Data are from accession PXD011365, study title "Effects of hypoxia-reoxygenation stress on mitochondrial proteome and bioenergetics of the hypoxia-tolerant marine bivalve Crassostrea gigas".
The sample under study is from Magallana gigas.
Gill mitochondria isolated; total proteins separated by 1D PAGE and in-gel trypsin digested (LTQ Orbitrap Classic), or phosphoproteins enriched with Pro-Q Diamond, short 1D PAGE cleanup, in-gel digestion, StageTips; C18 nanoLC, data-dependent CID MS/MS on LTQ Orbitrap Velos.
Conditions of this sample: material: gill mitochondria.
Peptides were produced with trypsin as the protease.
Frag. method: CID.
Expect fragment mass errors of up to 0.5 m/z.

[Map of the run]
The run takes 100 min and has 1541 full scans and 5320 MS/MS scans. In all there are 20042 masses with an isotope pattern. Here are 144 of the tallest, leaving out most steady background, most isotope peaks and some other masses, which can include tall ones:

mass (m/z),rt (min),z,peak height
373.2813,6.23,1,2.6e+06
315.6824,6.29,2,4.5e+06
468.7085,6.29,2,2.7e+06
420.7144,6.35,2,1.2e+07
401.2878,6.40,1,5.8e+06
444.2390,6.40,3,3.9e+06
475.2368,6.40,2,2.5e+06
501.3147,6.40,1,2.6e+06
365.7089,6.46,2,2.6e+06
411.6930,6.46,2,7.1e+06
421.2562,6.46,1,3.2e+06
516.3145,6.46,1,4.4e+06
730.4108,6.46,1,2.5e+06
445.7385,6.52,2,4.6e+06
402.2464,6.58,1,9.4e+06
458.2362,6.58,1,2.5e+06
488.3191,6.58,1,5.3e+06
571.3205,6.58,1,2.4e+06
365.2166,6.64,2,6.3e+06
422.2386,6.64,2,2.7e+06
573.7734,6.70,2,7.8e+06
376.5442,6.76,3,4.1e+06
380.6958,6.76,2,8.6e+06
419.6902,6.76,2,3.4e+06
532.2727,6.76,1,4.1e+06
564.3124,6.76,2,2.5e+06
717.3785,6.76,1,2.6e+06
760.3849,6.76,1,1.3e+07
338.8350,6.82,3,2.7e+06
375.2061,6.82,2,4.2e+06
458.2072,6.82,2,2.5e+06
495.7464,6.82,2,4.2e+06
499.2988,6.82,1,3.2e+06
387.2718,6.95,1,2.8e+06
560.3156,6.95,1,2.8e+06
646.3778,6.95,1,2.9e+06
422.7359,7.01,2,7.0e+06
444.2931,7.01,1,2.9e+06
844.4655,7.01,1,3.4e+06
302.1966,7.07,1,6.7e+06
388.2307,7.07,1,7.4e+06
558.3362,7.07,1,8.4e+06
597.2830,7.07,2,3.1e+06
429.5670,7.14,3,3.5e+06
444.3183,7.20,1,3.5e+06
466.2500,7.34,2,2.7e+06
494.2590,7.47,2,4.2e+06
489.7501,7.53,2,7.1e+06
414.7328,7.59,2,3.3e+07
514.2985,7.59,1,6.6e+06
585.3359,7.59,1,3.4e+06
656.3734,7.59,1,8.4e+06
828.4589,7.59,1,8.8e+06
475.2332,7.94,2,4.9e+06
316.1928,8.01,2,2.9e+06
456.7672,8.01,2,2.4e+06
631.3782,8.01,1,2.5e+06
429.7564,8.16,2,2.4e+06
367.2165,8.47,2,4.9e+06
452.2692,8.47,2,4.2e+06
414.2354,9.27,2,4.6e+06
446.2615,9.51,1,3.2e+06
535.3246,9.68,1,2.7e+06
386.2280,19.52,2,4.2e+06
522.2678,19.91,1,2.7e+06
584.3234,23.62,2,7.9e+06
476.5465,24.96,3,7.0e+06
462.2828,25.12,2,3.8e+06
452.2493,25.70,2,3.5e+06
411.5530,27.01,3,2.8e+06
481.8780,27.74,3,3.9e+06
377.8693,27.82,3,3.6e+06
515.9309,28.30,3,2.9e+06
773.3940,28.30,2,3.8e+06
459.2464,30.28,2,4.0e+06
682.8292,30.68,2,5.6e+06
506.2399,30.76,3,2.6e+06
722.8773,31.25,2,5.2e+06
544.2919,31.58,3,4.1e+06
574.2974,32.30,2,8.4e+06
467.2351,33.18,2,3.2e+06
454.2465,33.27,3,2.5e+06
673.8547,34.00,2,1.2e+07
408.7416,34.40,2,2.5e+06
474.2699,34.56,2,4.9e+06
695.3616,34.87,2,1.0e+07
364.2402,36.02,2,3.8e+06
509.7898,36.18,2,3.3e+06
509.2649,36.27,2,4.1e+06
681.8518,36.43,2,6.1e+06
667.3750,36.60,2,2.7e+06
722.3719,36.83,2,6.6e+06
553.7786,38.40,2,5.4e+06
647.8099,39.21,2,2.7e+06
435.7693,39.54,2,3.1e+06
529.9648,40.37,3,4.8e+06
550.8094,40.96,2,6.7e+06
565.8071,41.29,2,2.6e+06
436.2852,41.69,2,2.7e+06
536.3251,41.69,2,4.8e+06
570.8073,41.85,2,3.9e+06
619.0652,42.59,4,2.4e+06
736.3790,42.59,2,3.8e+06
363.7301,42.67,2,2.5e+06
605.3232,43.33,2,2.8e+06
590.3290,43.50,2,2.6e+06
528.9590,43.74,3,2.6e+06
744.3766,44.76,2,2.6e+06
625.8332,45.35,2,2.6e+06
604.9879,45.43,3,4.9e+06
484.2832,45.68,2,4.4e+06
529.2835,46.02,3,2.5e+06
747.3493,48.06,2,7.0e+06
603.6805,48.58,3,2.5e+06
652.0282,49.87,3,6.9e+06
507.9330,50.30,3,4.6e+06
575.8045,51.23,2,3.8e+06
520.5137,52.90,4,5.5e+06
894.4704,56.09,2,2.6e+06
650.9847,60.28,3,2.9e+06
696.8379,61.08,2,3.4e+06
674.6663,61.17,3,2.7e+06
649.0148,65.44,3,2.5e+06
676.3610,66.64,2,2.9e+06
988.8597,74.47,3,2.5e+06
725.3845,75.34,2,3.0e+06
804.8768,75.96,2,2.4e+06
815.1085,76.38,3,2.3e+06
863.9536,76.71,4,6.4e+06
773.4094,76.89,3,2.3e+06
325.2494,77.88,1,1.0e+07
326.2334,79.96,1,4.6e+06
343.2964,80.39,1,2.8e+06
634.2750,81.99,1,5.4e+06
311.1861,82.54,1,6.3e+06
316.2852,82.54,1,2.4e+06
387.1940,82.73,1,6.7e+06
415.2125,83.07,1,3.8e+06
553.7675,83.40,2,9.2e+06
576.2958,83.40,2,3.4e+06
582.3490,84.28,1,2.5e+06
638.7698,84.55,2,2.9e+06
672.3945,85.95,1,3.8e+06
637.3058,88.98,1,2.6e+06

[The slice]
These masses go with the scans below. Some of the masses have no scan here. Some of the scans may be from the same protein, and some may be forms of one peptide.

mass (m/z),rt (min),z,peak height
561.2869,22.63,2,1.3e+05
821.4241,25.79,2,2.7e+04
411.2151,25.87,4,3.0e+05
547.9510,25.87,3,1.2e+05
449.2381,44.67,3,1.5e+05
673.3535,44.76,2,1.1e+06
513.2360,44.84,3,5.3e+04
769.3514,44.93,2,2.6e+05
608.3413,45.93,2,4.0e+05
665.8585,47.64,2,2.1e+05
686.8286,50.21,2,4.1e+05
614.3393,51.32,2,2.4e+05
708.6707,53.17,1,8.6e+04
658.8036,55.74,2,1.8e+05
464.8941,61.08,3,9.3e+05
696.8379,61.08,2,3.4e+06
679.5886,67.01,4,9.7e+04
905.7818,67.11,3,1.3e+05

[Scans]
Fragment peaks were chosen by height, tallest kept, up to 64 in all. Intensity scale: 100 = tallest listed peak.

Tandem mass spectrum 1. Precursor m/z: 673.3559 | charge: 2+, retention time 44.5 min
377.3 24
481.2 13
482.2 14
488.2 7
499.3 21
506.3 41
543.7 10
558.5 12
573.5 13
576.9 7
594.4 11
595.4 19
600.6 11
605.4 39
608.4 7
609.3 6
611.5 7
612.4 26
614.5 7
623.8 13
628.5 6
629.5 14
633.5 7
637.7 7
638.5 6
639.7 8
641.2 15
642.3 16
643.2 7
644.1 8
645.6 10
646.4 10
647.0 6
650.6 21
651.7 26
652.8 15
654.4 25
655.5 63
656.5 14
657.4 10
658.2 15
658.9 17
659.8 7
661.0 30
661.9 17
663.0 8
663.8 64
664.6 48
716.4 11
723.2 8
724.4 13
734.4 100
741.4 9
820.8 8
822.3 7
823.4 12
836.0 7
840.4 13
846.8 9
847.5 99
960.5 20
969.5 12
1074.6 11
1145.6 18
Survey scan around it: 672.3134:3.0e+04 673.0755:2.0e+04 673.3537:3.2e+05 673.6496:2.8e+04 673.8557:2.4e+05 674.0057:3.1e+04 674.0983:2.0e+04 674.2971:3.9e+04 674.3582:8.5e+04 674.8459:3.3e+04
Interpreted peaks: 377.3 is y3; 482.2 is b5-NH3; 488.2 is y4-H2O; 499.3 is b5; 506.3 is y4; 573.5 is y10²⁺; 594.4 is b6-H2O; 595.4 is b6-NH3; 605.4 is y5; 612.4 is b6; 623.8 is y11²⁺; 716.4 is y6-H2O; 724.4 is b7-NH3; 734.4 is y6; 741.4 is b7; 847.5 is y7; 960.5 is y8; 969.5 is b9; 1074.6 is y9; 1145.6 is y10
Candidate: VTANLIEVESDR
Confidence: confident

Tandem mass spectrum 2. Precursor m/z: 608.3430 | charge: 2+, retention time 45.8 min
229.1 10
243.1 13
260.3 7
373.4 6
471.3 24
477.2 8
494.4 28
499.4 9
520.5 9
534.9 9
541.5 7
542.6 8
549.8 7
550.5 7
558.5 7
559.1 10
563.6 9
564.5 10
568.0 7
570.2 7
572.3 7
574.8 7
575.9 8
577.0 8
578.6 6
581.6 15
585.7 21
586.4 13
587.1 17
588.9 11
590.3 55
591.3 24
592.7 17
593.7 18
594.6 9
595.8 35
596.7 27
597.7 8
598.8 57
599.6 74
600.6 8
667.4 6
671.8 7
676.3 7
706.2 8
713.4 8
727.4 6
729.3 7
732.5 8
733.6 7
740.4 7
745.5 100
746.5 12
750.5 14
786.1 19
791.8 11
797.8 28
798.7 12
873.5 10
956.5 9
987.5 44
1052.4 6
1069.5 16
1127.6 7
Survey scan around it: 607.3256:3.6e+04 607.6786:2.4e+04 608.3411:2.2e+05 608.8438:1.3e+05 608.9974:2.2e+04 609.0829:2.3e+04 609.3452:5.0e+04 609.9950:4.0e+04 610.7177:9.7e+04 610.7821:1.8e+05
Interpreted peaks: 229.1 is b2; 243.1 is y2-NH3; 260.3 is y2; 471.3 is b4; 494.4 is y8²⁺; 520.5 is y4; 559.1 is y9²⁺; 599.6 is prec-H2O²⁺; 727.4 is y6-H2O; 745.5 is y6; 746.5 is y6 13C; 873.5 is y7; 956.5 is b8; 987.5 is y8; 1052.4 is b9-NH3; 1069.5 is b9
Candidate: VENQPQFLLK
Confidence: confident

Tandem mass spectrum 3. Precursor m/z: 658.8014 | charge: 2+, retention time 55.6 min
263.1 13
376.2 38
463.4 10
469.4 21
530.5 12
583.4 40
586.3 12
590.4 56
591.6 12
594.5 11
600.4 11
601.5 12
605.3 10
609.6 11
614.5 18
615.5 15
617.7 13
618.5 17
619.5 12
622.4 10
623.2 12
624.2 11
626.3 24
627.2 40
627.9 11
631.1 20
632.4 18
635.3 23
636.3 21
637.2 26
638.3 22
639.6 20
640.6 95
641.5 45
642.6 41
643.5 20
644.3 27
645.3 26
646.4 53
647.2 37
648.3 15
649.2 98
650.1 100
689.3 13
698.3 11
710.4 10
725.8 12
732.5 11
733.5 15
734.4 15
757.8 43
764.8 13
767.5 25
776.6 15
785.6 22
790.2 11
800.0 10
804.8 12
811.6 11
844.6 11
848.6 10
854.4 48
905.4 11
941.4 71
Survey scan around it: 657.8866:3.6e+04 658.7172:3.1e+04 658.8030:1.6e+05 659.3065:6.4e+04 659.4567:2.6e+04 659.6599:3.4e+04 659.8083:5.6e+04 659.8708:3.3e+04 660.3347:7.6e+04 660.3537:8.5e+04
Interpreted peaks: 263.1 is b2; 376.2 is b3; 463.4 is b4; 469.4 is y3; 583.4 is y4; 650.1 is prec-H2O²⁺; 734.4 is b7; 767.5 is y6; 848.6 is b8; 854.4 is y7; 941.4 is y8
Candidate: M(+15.99)DLSSLANFM(+15.99)R
Confidence: confident

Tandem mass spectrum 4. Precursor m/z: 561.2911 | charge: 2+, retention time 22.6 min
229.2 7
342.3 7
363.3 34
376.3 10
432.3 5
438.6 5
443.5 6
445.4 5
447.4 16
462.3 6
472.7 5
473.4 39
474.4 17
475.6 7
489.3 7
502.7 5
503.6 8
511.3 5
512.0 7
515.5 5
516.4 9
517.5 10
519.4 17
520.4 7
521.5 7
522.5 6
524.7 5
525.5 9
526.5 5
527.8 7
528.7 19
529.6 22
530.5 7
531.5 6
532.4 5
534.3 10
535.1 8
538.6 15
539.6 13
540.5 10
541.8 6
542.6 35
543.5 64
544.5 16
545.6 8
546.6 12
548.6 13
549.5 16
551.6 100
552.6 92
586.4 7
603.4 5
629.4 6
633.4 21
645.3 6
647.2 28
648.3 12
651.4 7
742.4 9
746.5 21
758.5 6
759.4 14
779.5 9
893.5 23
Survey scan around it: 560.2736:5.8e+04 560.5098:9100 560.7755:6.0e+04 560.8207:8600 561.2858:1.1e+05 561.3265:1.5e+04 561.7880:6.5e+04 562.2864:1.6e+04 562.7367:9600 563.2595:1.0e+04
Interpreted peaks: 229.2 is b2; 363.3 is y3; 376.3 is b3; 447.4 is y8²⁺; 462.3 is y4; 489.3 is b4; 519.4 is y5; 520.4 is y5 13C; 586.4 is b5-NH3; 603.4 is b5; 633.4 is y6; 742.4 is b7-NH3; 746.5 is y7; 759.4 is b7; 893.5 is y8
Candidate: VEM(+15.99)LNGVSTR
Confidence: probable

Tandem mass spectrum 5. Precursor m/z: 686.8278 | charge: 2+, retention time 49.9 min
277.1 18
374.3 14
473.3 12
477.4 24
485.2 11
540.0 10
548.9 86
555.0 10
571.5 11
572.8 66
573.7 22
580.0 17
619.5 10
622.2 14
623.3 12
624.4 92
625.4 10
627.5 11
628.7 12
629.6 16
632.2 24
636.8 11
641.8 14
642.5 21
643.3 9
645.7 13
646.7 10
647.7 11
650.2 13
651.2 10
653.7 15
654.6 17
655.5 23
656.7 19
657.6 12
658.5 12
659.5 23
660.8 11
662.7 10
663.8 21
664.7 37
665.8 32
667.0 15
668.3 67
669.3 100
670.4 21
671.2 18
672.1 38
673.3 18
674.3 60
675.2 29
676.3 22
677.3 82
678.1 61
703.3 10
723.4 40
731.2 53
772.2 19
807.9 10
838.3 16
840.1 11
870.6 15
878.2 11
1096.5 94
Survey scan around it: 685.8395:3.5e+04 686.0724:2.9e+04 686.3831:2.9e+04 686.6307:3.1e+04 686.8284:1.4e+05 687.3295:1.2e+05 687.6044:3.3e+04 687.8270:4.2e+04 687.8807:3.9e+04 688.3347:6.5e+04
Interpreted peaks: 277.1 is b2; 374.3 is b3; 477.4 is y4; 485.2 is b4-H2O; 548.9 is y9²⁺; 624.4 is y5; 625.4 is y5 13C; 632.2 is b5-H2O; 650.2 is b5; 723.4 is y6; 870.6 is y7; 1096.5 is y9
Candidate: EM(+15.99)PEFVFTQTK
Confidence: confident

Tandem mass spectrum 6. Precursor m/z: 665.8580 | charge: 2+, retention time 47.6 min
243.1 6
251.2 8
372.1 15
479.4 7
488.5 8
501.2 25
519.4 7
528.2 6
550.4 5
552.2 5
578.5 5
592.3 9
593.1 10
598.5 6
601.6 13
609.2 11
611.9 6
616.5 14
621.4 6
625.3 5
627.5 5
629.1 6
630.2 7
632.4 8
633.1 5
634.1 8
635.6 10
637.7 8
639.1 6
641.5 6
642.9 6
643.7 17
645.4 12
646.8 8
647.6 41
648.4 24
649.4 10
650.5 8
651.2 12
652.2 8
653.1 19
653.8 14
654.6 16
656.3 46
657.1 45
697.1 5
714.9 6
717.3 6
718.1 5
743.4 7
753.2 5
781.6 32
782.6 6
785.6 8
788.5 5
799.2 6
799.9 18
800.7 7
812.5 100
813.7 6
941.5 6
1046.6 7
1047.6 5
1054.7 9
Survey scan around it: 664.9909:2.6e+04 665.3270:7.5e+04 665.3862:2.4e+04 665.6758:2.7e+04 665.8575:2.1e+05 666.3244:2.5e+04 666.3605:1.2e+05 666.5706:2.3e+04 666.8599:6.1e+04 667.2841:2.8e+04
Interpreted peaks: 372.1 is b3-H2O; 488.5 is y4; 501.2 is b4-H2O; 519.4 is b4; 601.6 is y10²⁺; 616.5 is y5; 812.5 is y7; 813.7 is y7 13C; 941.5 is y8; 1054.7 is y9
Candidate: EM(+15.99)LEPVQTLVR
Confidence: confident

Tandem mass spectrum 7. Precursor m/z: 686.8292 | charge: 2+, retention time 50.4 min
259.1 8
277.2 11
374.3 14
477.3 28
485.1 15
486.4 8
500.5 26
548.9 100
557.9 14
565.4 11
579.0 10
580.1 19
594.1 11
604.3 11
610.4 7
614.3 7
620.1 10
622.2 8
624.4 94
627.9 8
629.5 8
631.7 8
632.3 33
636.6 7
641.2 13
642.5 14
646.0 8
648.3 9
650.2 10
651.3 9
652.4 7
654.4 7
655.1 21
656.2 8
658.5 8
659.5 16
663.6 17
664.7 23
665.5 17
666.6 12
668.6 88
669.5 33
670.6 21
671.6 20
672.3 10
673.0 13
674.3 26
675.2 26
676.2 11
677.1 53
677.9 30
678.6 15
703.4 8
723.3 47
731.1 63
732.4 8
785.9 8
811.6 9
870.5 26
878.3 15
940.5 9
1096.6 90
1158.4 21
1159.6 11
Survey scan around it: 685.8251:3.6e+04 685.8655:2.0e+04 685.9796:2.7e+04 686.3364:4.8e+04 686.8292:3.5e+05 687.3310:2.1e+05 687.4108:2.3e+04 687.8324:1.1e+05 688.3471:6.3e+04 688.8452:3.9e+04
The same precursor as scan 5 and at about the same time. Recurring here: that scan's b2, b5, y4, y5, y6, y7, y9 and y9²⁺.
Interpreted peaks: 259.1 is b2-H2O; 277.2 is b2; 477.3 is y4; 500.5 is y8²⁺; 548.9 is y9²⁺; 624.4 is y5; 632.3 is b5-H2O; 650.2 is b5; 723.3 is y6; 732.4 is b6-NH3; 870.5 is y7; 878.3 is b7-H2O; 1096.6 is y9
Candidate: EM(+15.99)PEFVFTQTK
Confidence: confident

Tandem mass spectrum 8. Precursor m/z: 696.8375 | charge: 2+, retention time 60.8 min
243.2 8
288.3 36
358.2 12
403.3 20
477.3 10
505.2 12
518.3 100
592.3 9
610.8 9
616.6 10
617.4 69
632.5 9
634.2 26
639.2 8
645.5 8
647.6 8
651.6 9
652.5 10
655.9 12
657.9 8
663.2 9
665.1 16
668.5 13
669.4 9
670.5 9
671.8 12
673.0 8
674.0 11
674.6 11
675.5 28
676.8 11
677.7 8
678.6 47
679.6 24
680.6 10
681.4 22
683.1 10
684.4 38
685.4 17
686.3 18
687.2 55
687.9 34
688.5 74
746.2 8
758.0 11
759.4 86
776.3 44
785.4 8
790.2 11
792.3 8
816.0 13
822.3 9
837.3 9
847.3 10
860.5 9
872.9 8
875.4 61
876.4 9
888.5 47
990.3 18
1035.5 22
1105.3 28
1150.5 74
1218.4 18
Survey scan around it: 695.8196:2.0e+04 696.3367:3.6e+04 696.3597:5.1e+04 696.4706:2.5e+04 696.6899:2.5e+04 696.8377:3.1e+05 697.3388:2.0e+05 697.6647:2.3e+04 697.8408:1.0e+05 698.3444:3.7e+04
Interpreted peaks: 243.2 is b2; 288.3 is y2; 358.2 is b3; 403.3 is y3; 477.3 is a4; 505.2 is b4; 518.3 is y4; 617.4 is y5; 634.2 is b5; 687.9 is prec-H2O²⁺; 759.4 is y7; 776.3 is b7; 875.4 is b8; 876.4 is b8 13C; 888.5 is y8; 990.3 is b9; 1035.5 is y9; 1105.3 is b10; 1150.5 is y10; 1218.4 is b11
Candidate: IEDFEAAVDDIR
Confidence: confident

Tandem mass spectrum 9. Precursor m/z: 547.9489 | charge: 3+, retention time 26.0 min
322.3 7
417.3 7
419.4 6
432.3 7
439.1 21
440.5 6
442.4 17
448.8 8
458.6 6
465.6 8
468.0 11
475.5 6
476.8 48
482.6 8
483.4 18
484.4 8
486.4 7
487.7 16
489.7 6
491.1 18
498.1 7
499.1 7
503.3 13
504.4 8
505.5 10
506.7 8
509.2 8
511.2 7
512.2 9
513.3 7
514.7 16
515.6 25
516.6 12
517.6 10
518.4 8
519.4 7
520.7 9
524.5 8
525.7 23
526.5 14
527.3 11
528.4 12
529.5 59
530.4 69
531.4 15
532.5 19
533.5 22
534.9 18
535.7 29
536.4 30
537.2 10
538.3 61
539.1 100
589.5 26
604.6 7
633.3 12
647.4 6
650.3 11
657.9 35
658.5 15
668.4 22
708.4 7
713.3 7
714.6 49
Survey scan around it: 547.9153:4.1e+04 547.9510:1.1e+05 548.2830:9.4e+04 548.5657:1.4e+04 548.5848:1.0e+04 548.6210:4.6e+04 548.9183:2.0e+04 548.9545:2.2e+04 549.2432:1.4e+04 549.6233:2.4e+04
Interpreted peaks: 419.4 is b7²⁺; 442.4 is y4; 468.0 is y8²⁺; 476.8 is y12³⁺; 487.7 is b8²⁺; 532.5 is y9²⁺; 536.4 is b9²⁺; 589.5 is y10²⁺; 657.9 is y11²⁺; 668.4 is y6; 708.4 is b6; 714.6 is y12²⁺
Candidate: TLIHNEEHPEPAVR
Confidence: confident

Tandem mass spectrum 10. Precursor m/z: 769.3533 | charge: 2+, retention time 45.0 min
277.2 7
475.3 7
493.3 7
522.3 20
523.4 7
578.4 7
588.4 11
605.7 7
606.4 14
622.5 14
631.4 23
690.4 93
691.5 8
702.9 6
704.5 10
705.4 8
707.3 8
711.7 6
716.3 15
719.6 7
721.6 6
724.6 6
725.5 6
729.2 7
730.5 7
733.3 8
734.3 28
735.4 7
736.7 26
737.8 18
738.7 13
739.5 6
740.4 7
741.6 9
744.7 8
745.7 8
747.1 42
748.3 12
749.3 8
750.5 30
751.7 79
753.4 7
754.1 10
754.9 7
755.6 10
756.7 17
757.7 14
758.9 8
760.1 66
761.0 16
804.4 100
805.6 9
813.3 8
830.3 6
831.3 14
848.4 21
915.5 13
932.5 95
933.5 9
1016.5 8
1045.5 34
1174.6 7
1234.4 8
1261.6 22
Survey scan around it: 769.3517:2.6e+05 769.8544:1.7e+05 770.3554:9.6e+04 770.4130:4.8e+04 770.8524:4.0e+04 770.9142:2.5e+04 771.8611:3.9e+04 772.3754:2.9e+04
Interpreted peaks: 277.2 is b2; 475.3 is b4-H2O; 493.3 is b4; 522.3 is y3; 578.4 is a5; 606.4 is b5; 622.5 is y10-H2O²⁺; 631.4 is y10²⁺; 690.4 is y5; 691.5 is y5 13C; 716.3 is b6-H2O; 734.3 is b6; 735.4 is b6 13C; 760.1 is prec-H2O²⁺; 804.4 is y6; 805.6 is y6 13C; 831.3 is b7-NH3; 848.4 is b7; 915.5 is y7-NH3; 932.5 is y7; 933.5 is y7 13C; 1016.5 is b9; 1045.5 is y8; 1174.6 is y9; 1234.4 is b10; 1261.6 is y10
Candidate: FESEIQNPAW(+31.99)ER
Confidence: probable

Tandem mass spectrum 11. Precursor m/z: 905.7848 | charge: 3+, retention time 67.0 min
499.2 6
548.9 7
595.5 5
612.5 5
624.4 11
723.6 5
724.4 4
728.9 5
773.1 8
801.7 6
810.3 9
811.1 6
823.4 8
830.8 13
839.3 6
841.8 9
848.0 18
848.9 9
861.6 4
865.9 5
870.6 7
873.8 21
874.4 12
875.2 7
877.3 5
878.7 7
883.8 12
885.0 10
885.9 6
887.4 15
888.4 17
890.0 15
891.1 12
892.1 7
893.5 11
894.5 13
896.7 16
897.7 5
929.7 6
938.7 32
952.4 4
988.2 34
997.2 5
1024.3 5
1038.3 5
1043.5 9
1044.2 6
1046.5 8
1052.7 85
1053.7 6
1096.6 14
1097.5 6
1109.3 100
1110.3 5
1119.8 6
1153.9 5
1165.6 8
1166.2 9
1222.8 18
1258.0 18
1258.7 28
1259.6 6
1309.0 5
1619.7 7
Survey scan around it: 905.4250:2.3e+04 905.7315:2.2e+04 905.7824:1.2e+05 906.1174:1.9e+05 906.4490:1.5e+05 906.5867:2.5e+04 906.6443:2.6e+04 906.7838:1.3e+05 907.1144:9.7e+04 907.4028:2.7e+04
Relative to scan 1, this peptide measures about 1369.64 Da heavier. The peaks in common include that scan's b5 and b6. Shifted by that mass, divided by the ion's charge: scan 1's y10²⁺ to 1258.0 (y21²⁺ here), y11²⁺ to 1309.0 (y22²⁺ here).
Interpreted peaks: 499.2 is b5; 548.9 is y9²⁺; 595.5 is b6-NH3; 612.5 is b6; 624.4 is y5; 728.9 is b13²⁺; 773.1 is y12²⁺; 810.3 is b14²⁺; 823.4 is b8-NH3; 830.8 is y13²⁺; 870.6 is y7; 873.8 is y14²⁺; 938.7 is y15²⁺; 952.4 is b9-NH3; 988.2 is y16²⁺; 997.2 is b17²⁺; 1043.5 is y17-H2O²⁺; 1046.5 is b18²⁺; 1052.7 is y17²⁺; 1096.6 is y9; 1097.5 is y9 13C; 1109.3 is y18²⁺; 1165.6 is y19²⁺; 1222.8 is y20²⁺; 1258.0 is y21²⁺; 1309.0 is y22²⁺; 1619.7 is b14
Candidate: VTANLIEVESDREM(+31.99)PEFVFTQTK
Confidence: probable

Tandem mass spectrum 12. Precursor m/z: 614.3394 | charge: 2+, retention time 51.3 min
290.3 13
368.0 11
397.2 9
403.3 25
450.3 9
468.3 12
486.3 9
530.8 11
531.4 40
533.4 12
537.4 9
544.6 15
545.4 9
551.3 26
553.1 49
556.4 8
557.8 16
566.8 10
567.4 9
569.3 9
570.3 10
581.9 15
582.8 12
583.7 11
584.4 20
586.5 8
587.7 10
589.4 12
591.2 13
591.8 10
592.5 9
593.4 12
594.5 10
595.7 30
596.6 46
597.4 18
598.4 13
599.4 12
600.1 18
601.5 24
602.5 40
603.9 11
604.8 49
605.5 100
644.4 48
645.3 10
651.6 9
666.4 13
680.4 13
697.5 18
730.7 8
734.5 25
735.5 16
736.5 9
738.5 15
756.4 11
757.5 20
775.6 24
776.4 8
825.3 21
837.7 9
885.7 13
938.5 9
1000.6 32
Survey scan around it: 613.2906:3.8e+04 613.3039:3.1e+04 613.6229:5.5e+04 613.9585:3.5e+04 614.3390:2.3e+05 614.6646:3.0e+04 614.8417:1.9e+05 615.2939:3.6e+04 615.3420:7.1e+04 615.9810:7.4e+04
Interpreted peaks: 290.3 is y2; 403.3 is y3; 531.4 is y4; 584.4 is b5; 605.5 is prec-H2O²⁺; 644.4 is y5; 645.3 is y5 13C; 680.4 is b6-NH3; 697.5 is b6; 757.5 is y6; 885.7 is y7; 1000.6 is y8
Candidate: INDQLLQLDR
Confidence: confident

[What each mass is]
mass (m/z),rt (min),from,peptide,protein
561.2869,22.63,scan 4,VEM(+15.99)LNGVSTR,V-type proton ATPase subunit a (A0A8W8MP18)
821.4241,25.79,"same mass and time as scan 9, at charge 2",TLIHNEEHPEPAVR,V-type proton ATPase subunit a (A0A8W8MP18)
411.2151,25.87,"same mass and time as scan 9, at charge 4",TLIHNEEHPEPAVR,V-type proton ATPase subunit a (A0A8W8MP18)
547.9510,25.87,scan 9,TLIHNEEHPEPAVR,V-type proton ATPase subunit a (A0A8W8MP18)
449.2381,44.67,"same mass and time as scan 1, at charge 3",VTANLIEVESDR,Transglutaminase-like domain-containing protein (A0A8W8ILL9)
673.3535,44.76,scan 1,VTANLIEVESDR,Transglutaminase-like domain-containing protein (A0A8W8ILL9)
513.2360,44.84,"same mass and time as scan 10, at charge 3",FESEIQNPAW(+31.99)ER,Integrin beta (A0A8W8ML54)
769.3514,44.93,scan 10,FESEIQNPAW(+31.99)ER,Integrin beta (A0A8W8ML54)
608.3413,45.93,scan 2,VENQPQFLLK,Thioredoxin domain-containing protein (A0A8W8HSJ8)
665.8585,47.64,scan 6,EM(+15.99)LEPVQTLVR,Thioredoxin domain-containing protein (A0A8W8HSJ8)
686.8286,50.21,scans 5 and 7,EM(+15.99)PEFVFTQTK,Transglutaminase-like domain-containing protein (A0A8W8ILL9)
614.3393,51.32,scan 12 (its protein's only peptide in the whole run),INDQLLQLDR,glutamate carboxypeptidase II (A0A8W8I032) (rests on one peptide)
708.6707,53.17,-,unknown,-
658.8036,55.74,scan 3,M(+15.99)DLSSLANFM(+15.99)R,Thioredoxin domain-containing protein (A0A8W8HSJ8)
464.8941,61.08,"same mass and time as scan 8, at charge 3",IEDFEAAVDDIR,Integrin beta (A0A8W8ML54)
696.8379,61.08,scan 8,IEDFEAAVDDIR,Integrin beta (A0A8W8ML54)
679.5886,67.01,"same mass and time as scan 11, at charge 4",VTANLIEVESDREM(+31.99)PEFVFTQTK,Transglutaminase-like domain-containing protein (A0A8W8ILL9)
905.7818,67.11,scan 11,VTANLIEVESDREM(+31.99)PEFVFTQTK,Transglutaminase-like domain-containing protein (A0A8W8ILL9)

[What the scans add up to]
- Scans 1, 5, 7 and 11: 3 peptides of Transglutaminase-like domain-containing protein (A0A8W8ILL9, Magallana gigas). These scans cover residues 1143-1165 of its 1313 residues.
- Scans 2, 3 and 6: 3 peptides of Thioredoxin domain-containing protein (A0A8W8HSJ8, Magallana gigas). These scans cover residues 245-255, 691-701 and 775-784 of its 941 residues.
- Scans 4 and 9: 2 peptides of V-type proton ATPase subunit a (A0A8W8MP18, Magallana gigas). These scans cover residues 259-268 and 702-715 of its 876 residues.
- Scans 8 and 10: 2 peptides of Integrin beta (A0A8W8ML54, Magallana gigas). These scans cover residues 213-224 and 755-766 of its 799 residues.